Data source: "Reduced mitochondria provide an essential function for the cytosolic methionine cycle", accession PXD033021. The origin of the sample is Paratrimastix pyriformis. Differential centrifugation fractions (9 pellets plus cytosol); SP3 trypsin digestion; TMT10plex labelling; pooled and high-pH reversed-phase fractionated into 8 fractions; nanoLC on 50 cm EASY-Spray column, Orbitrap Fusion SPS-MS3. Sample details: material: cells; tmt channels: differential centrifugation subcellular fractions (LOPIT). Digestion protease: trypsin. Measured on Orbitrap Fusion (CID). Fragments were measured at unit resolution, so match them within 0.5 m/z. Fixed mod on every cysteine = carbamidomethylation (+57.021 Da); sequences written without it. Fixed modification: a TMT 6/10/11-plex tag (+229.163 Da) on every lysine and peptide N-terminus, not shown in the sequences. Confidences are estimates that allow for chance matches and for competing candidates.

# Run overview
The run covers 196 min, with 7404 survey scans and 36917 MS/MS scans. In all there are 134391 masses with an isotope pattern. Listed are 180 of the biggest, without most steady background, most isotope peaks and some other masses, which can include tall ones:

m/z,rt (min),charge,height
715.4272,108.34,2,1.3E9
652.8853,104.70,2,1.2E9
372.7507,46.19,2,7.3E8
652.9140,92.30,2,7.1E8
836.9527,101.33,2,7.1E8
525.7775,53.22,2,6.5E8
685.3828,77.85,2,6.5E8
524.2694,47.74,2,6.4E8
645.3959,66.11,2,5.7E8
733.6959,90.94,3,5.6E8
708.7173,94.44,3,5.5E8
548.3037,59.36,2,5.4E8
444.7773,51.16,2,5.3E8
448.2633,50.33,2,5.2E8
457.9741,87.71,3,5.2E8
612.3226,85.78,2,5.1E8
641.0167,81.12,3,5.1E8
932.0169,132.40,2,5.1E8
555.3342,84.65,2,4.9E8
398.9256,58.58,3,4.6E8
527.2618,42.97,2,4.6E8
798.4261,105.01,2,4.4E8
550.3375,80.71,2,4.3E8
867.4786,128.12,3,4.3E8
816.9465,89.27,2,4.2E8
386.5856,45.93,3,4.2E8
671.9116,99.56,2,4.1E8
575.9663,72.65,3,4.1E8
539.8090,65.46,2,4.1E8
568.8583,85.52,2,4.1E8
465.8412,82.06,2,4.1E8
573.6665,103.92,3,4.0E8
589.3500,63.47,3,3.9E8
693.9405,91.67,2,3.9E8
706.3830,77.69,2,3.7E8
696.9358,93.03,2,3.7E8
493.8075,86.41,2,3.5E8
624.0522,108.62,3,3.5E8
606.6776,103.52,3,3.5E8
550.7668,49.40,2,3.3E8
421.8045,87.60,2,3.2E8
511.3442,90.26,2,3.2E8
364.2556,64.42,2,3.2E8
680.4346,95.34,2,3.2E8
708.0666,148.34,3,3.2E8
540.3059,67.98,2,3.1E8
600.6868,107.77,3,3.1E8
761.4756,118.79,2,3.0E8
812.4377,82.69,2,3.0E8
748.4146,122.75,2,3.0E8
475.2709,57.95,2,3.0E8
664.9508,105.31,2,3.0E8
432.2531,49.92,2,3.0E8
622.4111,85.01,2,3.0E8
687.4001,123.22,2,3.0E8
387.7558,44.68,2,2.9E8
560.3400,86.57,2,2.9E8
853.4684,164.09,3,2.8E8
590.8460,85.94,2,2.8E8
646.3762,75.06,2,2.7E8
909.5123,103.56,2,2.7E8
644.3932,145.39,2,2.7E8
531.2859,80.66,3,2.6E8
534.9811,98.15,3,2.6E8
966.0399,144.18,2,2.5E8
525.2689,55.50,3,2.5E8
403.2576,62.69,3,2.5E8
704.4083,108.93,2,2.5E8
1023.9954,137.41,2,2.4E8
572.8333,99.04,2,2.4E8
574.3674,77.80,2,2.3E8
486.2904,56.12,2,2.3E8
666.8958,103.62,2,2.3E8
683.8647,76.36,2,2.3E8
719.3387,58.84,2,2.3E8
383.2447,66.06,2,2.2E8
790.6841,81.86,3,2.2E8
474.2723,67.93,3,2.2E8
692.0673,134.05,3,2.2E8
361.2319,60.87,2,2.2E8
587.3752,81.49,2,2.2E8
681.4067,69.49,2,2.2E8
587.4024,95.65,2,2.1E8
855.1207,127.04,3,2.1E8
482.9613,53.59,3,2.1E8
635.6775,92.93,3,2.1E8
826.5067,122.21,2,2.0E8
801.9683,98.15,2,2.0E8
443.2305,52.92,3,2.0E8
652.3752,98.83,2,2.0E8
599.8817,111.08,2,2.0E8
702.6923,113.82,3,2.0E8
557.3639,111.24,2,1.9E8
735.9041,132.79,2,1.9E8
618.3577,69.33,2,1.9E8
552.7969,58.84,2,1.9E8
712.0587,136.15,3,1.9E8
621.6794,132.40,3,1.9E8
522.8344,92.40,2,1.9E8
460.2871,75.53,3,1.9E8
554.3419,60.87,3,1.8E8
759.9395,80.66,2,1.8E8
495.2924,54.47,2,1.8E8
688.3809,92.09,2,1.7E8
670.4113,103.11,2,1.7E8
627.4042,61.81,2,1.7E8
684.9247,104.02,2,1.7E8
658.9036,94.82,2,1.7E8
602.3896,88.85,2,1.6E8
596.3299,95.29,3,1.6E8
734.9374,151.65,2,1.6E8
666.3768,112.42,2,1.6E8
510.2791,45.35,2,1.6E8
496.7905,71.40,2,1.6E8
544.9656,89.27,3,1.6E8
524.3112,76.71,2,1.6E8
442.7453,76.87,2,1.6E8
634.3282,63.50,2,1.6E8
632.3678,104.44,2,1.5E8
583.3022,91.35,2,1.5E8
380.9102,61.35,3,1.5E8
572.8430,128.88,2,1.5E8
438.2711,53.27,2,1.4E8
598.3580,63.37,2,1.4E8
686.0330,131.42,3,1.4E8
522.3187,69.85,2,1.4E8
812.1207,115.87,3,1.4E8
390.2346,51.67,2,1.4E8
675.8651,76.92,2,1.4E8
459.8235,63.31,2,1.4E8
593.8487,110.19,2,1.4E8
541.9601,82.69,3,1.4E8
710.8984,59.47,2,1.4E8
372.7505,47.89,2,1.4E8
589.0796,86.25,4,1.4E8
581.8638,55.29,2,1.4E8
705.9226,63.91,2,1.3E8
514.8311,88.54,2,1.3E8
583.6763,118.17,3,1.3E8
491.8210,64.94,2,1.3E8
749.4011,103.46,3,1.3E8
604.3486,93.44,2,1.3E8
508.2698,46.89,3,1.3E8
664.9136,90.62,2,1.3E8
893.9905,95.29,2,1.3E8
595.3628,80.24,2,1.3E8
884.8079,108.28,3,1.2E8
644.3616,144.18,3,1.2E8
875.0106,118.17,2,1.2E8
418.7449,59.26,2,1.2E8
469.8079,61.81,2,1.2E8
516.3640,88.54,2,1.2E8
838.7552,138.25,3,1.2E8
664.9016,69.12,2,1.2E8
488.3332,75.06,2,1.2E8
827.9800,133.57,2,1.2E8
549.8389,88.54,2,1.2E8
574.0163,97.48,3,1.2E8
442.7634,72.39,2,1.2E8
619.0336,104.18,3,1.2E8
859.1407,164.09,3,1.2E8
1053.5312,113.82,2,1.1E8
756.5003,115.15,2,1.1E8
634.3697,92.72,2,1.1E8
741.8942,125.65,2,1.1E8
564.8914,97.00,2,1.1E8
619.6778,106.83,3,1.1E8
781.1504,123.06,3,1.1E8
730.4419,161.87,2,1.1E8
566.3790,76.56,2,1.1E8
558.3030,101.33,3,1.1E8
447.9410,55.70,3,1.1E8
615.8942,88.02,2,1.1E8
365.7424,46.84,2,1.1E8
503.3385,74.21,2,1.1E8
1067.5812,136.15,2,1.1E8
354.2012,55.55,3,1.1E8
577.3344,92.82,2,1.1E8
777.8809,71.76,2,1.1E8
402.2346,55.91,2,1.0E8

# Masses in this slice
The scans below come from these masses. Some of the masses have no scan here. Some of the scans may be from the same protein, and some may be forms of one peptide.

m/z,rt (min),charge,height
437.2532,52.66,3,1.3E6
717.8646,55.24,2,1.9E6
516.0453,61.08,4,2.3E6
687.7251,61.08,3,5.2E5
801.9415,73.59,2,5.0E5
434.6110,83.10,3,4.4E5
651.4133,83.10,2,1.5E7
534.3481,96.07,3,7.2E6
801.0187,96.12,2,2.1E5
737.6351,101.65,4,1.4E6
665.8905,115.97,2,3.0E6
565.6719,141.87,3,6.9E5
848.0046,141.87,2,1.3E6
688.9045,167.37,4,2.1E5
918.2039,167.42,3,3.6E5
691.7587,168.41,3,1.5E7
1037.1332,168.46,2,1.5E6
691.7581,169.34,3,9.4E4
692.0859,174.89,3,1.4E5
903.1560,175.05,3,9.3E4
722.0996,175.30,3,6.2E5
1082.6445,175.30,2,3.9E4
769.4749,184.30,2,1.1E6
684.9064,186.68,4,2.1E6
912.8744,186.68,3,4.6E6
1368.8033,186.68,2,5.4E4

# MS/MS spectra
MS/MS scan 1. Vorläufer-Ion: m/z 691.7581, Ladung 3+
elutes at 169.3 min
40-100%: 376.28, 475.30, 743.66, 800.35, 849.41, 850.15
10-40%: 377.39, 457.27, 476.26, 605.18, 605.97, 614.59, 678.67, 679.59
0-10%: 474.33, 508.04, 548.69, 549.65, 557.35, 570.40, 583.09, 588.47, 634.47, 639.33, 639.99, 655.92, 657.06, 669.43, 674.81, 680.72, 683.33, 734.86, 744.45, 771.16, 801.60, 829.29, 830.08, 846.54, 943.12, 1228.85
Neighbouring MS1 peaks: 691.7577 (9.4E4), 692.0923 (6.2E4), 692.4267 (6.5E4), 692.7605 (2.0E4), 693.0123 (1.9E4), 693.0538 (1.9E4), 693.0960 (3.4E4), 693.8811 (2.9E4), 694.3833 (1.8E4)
Likeliest peptide: ALVQTSIATLEELVK (0.90)
Peak annotations: [(376.28, "y1"), (377.39, "y1 13C"), (457.27, "y2-H2O"), (475.30, "y2"), (476.26, "y2 13C"), (570.40, "y3-H2O"), (588.47, "y3"), (614.59, "b10(2+)"), (678.67, "b11(2+)"), (743.66, "b12(2+)"), (800.35, "b13(2+)"), (846.54, "y5"), (849.41, "b14(2+)")]

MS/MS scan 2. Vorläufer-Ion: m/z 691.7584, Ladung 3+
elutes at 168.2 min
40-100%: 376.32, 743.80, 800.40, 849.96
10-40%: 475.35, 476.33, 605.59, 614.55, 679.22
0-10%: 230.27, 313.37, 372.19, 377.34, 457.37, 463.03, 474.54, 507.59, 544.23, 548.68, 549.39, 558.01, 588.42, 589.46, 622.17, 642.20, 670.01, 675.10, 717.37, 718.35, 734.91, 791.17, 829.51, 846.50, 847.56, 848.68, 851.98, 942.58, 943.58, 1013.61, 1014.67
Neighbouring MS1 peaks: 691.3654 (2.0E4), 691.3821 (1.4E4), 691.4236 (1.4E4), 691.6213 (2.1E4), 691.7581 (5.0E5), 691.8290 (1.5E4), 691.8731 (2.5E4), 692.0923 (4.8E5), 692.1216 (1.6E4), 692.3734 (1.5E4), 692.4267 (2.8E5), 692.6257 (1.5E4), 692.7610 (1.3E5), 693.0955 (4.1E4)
Same precursor as scan 1. Recurring here: scan 1's b10(2+), b12(2+), b13(2+), y1, y2, y3 and y5.
Likeliest peptide: ALVQTSIATLEELVK (0.99)
Peak annotations: [(376.32, "y1"), (377.34, "y1 13C"), (457.37, "y2-H2O"), (475.35, "y2"), (476.33, "y2 13C"), (588.42, "y3"), (589.46, "y3 13C"), (605.59, "b10-H2O(2+)"), (614.55, "b10(2+)"), (670.01, "b11-H2O(2+)"), (679.22, "b11(2+)"), (717.37, "y4"), (718.35, "y4 13C"), (743.80, "b12(2+)"), (800.40, "b13(2+)"), (829.51, "b6"), (846.50, "y5"), (849.96, "b14(2+)"), (1013.61, "b8")]

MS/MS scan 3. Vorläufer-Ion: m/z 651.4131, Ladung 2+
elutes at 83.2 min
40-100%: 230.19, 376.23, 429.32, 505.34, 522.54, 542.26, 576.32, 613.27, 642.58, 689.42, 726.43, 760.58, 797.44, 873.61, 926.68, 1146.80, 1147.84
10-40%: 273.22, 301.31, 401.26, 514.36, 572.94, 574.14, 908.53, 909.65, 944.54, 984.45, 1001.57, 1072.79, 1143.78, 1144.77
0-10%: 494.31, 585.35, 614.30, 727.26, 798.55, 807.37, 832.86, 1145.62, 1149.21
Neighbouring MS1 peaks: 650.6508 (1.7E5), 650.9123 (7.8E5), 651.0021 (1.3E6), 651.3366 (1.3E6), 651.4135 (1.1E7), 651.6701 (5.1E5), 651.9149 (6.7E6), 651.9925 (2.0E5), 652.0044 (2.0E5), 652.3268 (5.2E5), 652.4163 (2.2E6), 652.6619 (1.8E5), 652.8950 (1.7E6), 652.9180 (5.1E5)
Likeliest peptide: AQLALAEK (0.99)
Peak annotations: [(273.22, "a1"), (301.31, "b1"), (376.23, "y1"), (401.26, "a2"), (429.32, "b2"), (505.34, "y2"), (514.36, "a3"), (542.26, "b3"), (576.32, "y3"), (585.35, "a4"), (613.27, "b4"), (614.30, "b4 13C"), (642.58, "prec-H2O(2+)"), (689.42, "y4"), (726.43, "b5"), (727.26, "b5 13C"), (760.58, "y5"), (797.44, "b6"), (798.55, "b6 13C"), (873.61, "y6"), (908.53, "b7-H2O"), (909.65, "b7-H2O 13C"), (926.68, "b7"), (984.45, "y7-NH3"), (1001.57, "y7")]

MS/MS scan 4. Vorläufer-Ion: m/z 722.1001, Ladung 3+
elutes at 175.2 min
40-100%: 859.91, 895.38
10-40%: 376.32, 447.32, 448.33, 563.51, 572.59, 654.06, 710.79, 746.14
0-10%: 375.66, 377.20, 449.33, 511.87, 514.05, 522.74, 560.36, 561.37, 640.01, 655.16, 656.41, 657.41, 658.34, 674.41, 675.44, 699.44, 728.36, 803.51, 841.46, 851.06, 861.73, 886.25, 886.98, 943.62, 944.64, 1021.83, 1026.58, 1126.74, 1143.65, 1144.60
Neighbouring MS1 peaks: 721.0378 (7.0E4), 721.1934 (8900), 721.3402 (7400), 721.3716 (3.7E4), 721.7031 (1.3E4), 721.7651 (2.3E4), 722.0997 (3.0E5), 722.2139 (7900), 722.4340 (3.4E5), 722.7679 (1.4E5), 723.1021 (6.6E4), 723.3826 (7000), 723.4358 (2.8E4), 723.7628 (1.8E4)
Likeliest peptide: VQELLMTVYLANLAK (0.99)
Peak annotations: [(376.32, "y1"), (377.20, "y1 13C"), (447.32, "y2"), (448.33, "y2 13C"), (514.05, "b7-H2O(2+)"), (522.74, "b7(2+)"), (560.36, "y3"), (561.37, "y3 13C"), (563.51, "b8-H2O(2+)"), (572.59, "b8(2+)"), (654.06, "b9(2+)"), (657.41, "y4-NH3"), (674.41, "y4"), (675.44, "y4 13C"), (710.79, "b10(2+)"), (728.36, "y5-NH3"), (746.14, "b11(2+)"), (859.91, "b13(2+)"), (895.38, "b14(2+)"), (1026.58, "b7-H2O"), (1143.65, "b8")]

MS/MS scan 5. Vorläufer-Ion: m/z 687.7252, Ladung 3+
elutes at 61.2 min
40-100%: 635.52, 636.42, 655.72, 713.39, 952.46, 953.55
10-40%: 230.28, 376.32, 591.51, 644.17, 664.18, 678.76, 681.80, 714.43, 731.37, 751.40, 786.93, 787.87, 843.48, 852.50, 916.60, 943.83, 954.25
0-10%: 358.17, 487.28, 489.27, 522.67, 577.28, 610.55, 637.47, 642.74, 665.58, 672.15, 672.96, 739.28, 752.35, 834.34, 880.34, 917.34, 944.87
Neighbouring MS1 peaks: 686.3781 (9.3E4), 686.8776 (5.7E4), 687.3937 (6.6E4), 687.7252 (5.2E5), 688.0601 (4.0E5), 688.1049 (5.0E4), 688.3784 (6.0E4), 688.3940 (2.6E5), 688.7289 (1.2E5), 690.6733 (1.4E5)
Likeliest peptide: QEAEKHEDFIK (0.99)
Peak annotations: [(358.17, "b1"), (376.32, "y1"), (487.28, "b2"), (489.27, "y2"), (522.67, "b5(2+)"), (591.51, "b6(2+)"), (636.42, "y3"), (637.47, "y3 13C"), (655.72, "b7(2+)"), (681.80, "prec-H2O(3+)"), (713.39, "b8(2+)"), (751.40, "y4"), (786.93, "b9(2+)"), (787.87, "y9(2+)"), (834.34, "b10-H2O(2+)"), (843.48, "b10(2+) or y10-H2O(2+)"), (852.50, "y10(2+)"), (880.34, "y5")]

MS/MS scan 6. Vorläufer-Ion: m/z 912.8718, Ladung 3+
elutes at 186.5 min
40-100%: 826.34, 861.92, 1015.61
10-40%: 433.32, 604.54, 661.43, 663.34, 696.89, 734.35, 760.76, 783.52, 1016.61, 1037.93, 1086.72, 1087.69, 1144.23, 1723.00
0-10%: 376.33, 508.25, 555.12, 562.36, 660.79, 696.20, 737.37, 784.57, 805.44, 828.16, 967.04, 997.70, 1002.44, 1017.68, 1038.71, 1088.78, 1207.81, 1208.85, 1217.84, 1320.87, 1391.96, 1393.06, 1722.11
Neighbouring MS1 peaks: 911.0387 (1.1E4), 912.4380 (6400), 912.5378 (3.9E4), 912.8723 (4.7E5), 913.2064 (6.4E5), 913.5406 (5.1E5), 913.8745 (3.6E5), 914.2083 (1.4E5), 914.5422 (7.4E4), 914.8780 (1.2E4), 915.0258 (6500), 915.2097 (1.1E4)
Likeliest peptide: LVELVPDLVLAQMAPIAATEGK (0.99)
Peak annotations: [(376.33, "y1"), (433.32, "y2"), (508.25, "y8(2+)"), (562.36, "y3"), (604.54, "b9(2+)"), (663.34, "y4"), (696.89, "b11(2+)"), (734.35, "y5"), (760.76, "b12(2+)"), (783.52, "b5"), (784.57, "b5 13C"), (805.44, "y6"), (826.34, "b13(2+)"), (861.92, "b14(2+)"), (967.04, "b16(2+)"), (997.70, "y8-H2O"), (1002.44, "b17(2+)"), (1015.61, "y8"), (1016.61, "y8 13C"), (1037.93, "b18(2+)"), (1086.72, "y9"), (1087.69, "y9 13C"), (1207.81, "b9"), (1208.85, "b9 13C"), (1217.84, "y10"), (1320.87, "b10"), (1391.96, "b11"), (1393.06, "b11 13C"), (1722.11, "b14")]

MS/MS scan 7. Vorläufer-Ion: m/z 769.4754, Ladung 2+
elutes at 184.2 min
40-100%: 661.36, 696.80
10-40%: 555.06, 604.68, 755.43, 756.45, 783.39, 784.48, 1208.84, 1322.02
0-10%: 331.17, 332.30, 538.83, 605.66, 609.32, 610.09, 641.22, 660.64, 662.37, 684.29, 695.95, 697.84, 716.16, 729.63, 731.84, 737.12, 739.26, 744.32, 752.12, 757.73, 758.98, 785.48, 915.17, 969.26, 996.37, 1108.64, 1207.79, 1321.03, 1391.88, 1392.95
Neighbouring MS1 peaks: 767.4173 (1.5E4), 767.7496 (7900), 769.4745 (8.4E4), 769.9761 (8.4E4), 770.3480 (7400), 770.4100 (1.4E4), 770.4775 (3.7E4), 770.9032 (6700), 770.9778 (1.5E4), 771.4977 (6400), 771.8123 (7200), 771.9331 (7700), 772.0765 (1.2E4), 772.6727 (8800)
Relative to scan 6, the neutral mass is about 1198.66 Da lighter. Shared peaks include scan 6's b5, b9, b10 and b11.
Likeliest peptide: LVELVPDLVLAQ (0.85)
Peak annotations: [(331.17, "y3"), (755.43, "y7"), (783.39, "b5"), (1108.64, "b8"), (1207.79, "b9"), (1321.03, "b10"), (1391.88, "b11")]

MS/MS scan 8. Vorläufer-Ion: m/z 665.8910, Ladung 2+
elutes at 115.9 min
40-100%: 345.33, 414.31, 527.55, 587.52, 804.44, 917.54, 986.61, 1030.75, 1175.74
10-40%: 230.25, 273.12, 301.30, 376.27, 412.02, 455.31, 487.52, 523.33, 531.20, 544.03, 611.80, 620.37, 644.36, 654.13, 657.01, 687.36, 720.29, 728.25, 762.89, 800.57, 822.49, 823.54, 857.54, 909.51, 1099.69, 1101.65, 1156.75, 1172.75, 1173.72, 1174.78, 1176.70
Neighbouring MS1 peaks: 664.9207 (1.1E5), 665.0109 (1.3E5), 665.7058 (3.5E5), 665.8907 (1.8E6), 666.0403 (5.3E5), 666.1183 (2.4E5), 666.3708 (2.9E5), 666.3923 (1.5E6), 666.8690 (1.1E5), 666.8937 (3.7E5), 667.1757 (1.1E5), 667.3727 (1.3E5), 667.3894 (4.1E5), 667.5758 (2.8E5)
Likeliest peptide: ALLCLGEIGR (0.99)
Peak annotations: [(273.12, "a1"), (301.30, "b1"), (345.33, "y3"), (414.31, "b2"), (527.55, "b3"), (531.20, "y5"), (644.36, "y6"), (657.01, "prec-H2O(2+)"), (687.36, "b4"), (800.57, "b5"), (804.44, "y7"), (857.54, "b6"), (917.54, "y8"), (986.61, "b7"), (1030.75, "y9"), (1099.69, "b8"), (1156.75, "b9")]

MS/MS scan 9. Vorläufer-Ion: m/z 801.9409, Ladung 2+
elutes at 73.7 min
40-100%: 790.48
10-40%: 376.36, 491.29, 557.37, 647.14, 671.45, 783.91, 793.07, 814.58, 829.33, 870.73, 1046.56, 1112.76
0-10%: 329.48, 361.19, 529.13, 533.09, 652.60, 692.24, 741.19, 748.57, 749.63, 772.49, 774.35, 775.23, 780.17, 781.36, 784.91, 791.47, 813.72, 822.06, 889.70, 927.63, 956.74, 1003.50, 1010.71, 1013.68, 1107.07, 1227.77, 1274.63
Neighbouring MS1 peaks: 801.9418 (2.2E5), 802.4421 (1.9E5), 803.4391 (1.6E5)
Likeliest peptide: VLDGSQPADDK (0.99)
Peak annotations: [(329.48, "b1"), (376.36, "y1"), (491.29, "y2"), (557.37, "b3"), (774.35, "y5"), (775.23, "y5 13C"), (793.07, "prec-H2O(2+)"), (829.33, "b6"), (1046.56, "y8"), (1112.76, "b9"), (1227.77, "b10"), (1274.63, "y10")]

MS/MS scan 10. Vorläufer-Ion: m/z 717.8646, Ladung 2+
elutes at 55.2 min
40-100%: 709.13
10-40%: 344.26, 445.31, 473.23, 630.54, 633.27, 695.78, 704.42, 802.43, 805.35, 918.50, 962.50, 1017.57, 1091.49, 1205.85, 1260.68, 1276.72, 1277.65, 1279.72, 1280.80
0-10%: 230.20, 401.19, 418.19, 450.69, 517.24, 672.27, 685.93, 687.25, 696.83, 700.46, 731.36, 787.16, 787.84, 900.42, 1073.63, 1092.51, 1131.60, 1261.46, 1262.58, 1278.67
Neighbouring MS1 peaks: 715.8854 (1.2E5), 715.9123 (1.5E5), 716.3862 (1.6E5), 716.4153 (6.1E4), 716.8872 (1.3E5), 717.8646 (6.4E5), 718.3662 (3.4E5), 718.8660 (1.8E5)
Likeliest peptide: NECATLVNER (0.99)
Peak annotations: [(344.26, "b1"), (401.19, "y3-NH3"), (418.19, "y3"), (445.31, "a2"), (473.23, "b2"), (517.24, "y4"), (630.54, "y5"), (633.27, "b3"), (687.25, "b4-NH3"), (704.42, "b4"), (709.13, "prec-H2O(2+)"), (731.36, "y6"), (802.43, "y7"), (805.35, "b5"), (900.42, "b6-H2O"), (918.50, "b6"), (962.50, "y8"), (1017.57, "b7"), (1073.63, "y9-H2O"), (1091.49, "y9"), (1092.51, "y9 13C"), (1131.60, "b8"), (1260.68, "b9")]

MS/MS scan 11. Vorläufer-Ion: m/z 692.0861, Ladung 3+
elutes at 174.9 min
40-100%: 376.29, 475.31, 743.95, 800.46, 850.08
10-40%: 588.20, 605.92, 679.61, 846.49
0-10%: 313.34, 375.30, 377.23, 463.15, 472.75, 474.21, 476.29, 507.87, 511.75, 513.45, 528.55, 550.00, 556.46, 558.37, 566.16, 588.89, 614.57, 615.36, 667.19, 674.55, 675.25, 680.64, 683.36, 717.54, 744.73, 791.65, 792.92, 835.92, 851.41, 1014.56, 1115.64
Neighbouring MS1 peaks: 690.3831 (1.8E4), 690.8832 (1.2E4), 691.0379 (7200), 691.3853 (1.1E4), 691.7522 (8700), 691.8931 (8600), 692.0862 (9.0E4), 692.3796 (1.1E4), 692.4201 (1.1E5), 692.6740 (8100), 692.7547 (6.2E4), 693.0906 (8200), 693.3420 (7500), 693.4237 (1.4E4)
Likeliest peptide: ALVQ(+0.98)TSIATLEELVK (0.40)
Peak annotations: [(376.29, "y1"), (377.23, "y1 13C"), (475.31, "y2"), (476.29, "y2 13C"), (507.87, "b8(2+)"), (513.45, "b3"), (605.92, "b10-H2O(2+)"), (679.61, "b11(2+)"), (717.54, "y4"), (743.95, "b12(2+)"), (800.46, "b13(2+)"), (846.49, "y5"), (850.08, "b14(2+)"), (1014.56, "b8"), (1115.64, "b9")]

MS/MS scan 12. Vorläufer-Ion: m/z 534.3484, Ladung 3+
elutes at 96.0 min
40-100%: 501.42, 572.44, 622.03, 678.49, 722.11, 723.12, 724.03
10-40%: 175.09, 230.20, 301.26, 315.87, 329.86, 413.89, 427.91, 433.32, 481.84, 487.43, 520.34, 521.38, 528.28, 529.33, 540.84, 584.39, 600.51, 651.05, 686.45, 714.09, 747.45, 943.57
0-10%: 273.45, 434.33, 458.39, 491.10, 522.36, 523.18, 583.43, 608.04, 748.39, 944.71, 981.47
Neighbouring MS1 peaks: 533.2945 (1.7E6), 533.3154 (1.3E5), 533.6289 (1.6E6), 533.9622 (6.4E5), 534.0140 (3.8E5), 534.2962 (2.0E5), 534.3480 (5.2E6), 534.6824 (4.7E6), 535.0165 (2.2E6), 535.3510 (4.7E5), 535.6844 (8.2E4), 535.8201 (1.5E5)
Likeliest peptide: AKPVFAAVLAR (0.99)
Peak annotations: [(175.09, "y1"), (301.26, "b1"), (329.86, "b2(2+)"), (427.91, "b4(2+)"), (458.39, "y4"), (501.42, "b5(2+)"), (572.44, "b7(2+)"), (583.43, "y6-NH3"), (600.51, "y6"), (622.03, "b8(2+)"), (651.05, "y10(2+)"), (678.49, "b9(2+)"), (714.09, "b10(2+)"), (747.45, "y7"), (748.39, "y7 13C"), (943.57, "y9"), (944.71, "y9 13C")]

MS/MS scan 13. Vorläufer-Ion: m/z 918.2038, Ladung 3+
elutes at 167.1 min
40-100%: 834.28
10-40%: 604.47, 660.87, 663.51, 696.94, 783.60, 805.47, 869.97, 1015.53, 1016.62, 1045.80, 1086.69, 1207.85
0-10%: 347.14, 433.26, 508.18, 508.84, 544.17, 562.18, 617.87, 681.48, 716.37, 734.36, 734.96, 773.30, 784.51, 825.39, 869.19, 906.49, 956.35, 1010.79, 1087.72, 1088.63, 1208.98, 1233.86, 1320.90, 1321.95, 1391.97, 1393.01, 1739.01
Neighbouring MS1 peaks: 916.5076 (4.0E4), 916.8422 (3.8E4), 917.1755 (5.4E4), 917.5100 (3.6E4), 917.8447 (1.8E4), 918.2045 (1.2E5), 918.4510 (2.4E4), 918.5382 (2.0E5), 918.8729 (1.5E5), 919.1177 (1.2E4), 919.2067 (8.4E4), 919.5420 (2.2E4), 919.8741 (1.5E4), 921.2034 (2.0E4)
Relative to scan 6, the neutral mass is about 16.00 Da heavier. The peaks in common include scan 6's y2, y3, y4, y5, y6, y8, y8(2+) and y9. Shifted by that mass, divided by the ion's charge: scan 6's b13(2+) to 834.28, b14(2+) to 869.97, b18(2+) to 1045.80, y10 to 1233.86.
Likeliest peptide: LVELVPDLVLAQM(+15.99)APIAATEGK (0.99)
Peak annotations: [(433.26, "y2"), (508.18, "y8(2+)"), (562.18, "y3"), (604.47, "b9(2+)"), (663.51, "y4"), (681.48, "y11(2+)"), (696.94, "b11(2+)"), (716.37, "y5-H2O"), (734.36, "y5"), (773.30, "y13(2+)"), (783.60, "b5"), (784.51, "b5 13C"), (805.47, "y6"), (834.28, "b13(2+)"), (869.97, "b14(2+)"), (1015.53, "y8"), (1045.80, "b18(2+)"), (1086.69, "y9"), (1087.72, "y9 13C"), (1207.85, "b9"), (1208.98, "b9 13C"), (1233.86, "y10"), (1320.90, "b10"), (1321.95, "b10 13C"), (1391.97, "b11"), (1393.01, "b11 13C")]

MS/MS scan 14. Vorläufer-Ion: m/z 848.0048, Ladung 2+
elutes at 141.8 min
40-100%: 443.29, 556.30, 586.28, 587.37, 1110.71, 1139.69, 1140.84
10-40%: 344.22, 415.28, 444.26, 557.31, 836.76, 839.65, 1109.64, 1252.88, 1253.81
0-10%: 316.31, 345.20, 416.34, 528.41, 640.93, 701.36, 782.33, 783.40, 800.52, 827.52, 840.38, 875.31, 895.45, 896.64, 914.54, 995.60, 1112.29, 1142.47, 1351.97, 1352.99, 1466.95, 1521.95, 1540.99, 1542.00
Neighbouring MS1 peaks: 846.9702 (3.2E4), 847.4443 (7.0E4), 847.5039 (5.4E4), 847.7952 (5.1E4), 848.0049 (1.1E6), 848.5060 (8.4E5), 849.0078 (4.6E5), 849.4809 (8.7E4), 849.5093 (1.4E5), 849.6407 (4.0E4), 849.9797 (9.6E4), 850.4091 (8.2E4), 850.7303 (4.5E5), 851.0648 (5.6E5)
Likeliest peptide: NVLPELVDLGAAVR (0.99)
Peak annotations: [(316.31, "a1"), (344.22, "b1"), (345.20, "y3"), (415.28, "a2"), (443.29, "b2"), (444.26, "b2 13C"), (528.41, "a3"), (556.30, "b3"), (557.31, "b3 13C"), (586.28, "y6"), (701.36, "y7"), (800.52, "y8"), (1109.64, "b8"), (1139.69, "y11"), (1252.88, "y12"), (1351.97, "y13")]

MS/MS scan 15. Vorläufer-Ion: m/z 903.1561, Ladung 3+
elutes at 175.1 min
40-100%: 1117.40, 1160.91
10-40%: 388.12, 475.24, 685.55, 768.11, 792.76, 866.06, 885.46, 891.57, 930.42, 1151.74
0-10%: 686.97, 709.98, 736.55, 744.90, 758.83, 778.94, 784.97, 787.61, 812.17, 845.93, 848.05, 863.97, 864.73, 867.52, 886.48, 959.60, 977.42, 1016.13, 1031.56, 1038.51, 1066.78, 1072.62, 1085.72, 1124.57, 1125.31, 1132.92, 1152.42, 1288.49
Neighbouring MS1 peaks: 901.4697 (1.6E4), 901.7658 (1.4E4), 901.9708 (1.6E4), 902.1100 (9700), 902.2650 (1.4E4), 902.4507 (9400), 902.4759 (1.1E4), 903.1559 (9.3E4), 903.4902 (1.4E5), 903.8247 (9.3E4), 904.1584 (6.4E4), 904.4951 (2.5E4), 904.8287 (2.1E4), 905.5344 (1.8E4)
Likeliest peptide: LTVLRPEAFLTLFESNATSPSAN (0.99)
Peak annotations: [(388.12, "y4"), (475.24, "y5"), (685.55, "b10(2+)"), (792.76, "b12(2+)"), (866.06, "b13(2+)"), (891.57, "b6-H2O"), (930.42, "b14(2+)"), (959.60, "y10-H2O"), (977.42, "y10"), (1038.51, "b7"), (1066.78, "b17(2+)"), (1117.40, "b18(2+)"), (1124.57, "y11"), (1132.92, "y21(2+)"), (1151.74, "b19-H2O(2+)"), (1160.91, "b19(2+)"), (1288.49, "b22(2+)")]

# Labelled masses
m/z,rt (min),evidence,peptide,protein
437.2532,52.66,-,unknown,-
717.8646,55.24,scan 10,NECATLVNER,Cullin-associated NEDD8-dissociated protein 1 (A0ABQ8UUC3)
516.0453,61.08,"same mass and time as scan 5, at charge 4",QEAEKHEDFIK,Cullin-associated NEDD8-dissociated protein 1 (A0ABQ8UUC3)
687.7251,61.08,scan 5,QEAEKHEDFIK,Cullin-associated NEDD8-dissociated protein 1 (A0ABQ8UUC3)
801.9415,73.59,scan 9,VLDGSQPADDK,Eukaryotic translation initiation factor 3 subunit F (A0ABQ8UM62)
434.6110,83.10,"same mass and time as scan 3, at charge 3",AQLALAEK,Eukaryotic translation initiation factor 3 subunit F (A0ABQ8UM62)
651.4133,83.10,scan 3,AQLALAEK,Eukaryotic translation initiation factor 3 subunit F (A0ABQ8UM62)
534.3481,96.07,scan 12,AKPVFAAVLAR,Cullin-associated NEDD8-dissociated protein 1 (A0ABQ8UUC3)
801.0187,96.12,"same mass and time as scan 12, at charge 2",AKPVFAAVLAR,Cullin-associated NEDD8-dissociated protein 1 (A0ABQ8UUC3)
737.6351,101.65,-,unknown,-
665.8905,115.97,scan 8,ALLCLGEIGR,Cullin-associated NEDD8-dissociated protein 1 (A0ABQ8UUC3)
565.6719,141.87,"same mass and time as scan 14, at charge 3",NVLPELVDLGAAVR,Cullin-associated NEDD8-dissociated protein 1 (A0ABQ8UUC3)
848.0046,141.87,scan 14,NVLPELVDLGAAVR,Cullin-associated NEDD8-dissociated protein 1 (A0ABQ8UUC3)
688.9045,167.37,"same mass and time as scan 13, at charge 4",LVELVPDLVLAQM(+15.99)APIAATEGK,Cullin-associated NEDD8-dissociated protein 1 (A0ABQ8UUC3)
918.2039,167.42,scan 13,LVELVPDLVLAQM(+15.99)APIAATEGK,Cullin-associated NEDD8-dissociated protein 1 (A0ABQ8UUC3)
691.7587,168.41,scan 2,ALVQTSIATLEELVK,Cullin-associated NEDD8-dissociated protein 1 (A0ABQ8UUC3)
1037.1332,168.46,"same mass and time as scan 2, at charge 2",ALVQTSIATLEELVK,Cullin-associated NEDD8-dissociated protein 1 (A0ABQ8UUC3)
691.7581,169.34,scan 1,ALVQTSIATLEELVK,Cullin-associated NEDD8-dissociated protein 1 (A0ABQ8UUC3)
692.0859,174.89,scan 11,ALVQ(+0.98)TSIATLEELVK (only a guess),"Cullin-associated NEDD8-dissociated protein 1 (A0ABQ8UUC3), if the peptide is right"
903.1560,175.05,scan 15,LTVLRPEAFLTLFESNATSPSAN,Cullin-associated NEDD8-dissociated protein 1 (A0ABQ8UUC3)
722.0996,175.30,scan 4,VQELLMTVYLANLAK,Eukaryotic translation initiation factor 3 subunit F (A0ABQ8UM62)
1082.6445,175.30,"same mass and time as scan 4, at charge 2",VQELLMTVYLANLAK,Eukaryotic translation initiation factor 3 subunit F (A0ABQ8UM62)
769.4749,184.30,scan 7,LVELVPDLVLAQ,Cullin-associated NEDD8-dissociated protein 1 (A0ABQ8UUC3)
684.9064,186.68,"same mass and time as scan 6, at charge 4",LVELVPDLVLAQMAPIAATEGK,Cullin-associated NEDD8-dissociated protein 1 (A0ABQ8UUC3)
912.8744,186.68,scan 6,LVELVPDLVLAQMAPIAATEGK,Cullin-associated NEDD8-dissociated protein 1 (A0ABQ8UUC3)
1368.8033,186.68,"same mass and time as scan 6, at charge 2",LVELVPDLVLAQMAPIAATEGK,Cullin-associated NEDD8-dissociated protein 1 (A0ABQ8UUC3)

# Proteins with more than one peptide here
- Scans 1, 2, 5, 6, 7, 8, 10, 12, 13, 14 and 15: 9 peptides of Cullin-associated NEDD8-dissociated protein 1 (PAPYR_1660, A0ABQ8UUC3). These scans cover residues 555-565, 738-752, 768-777, 902-911, 1029-1051, 1165-1178, 1201-1222 and 1239-1249 of its 1309 residues. Scan 11 may belong here too.
- Scans 3, 4 and 9: 3 peptides of Eukaryotic translation initiation factor 3 subunit F (PAPYR_5136, A0ABQ8UM62). These scans cover residues 703-713 and 741-763 of its 767 residues.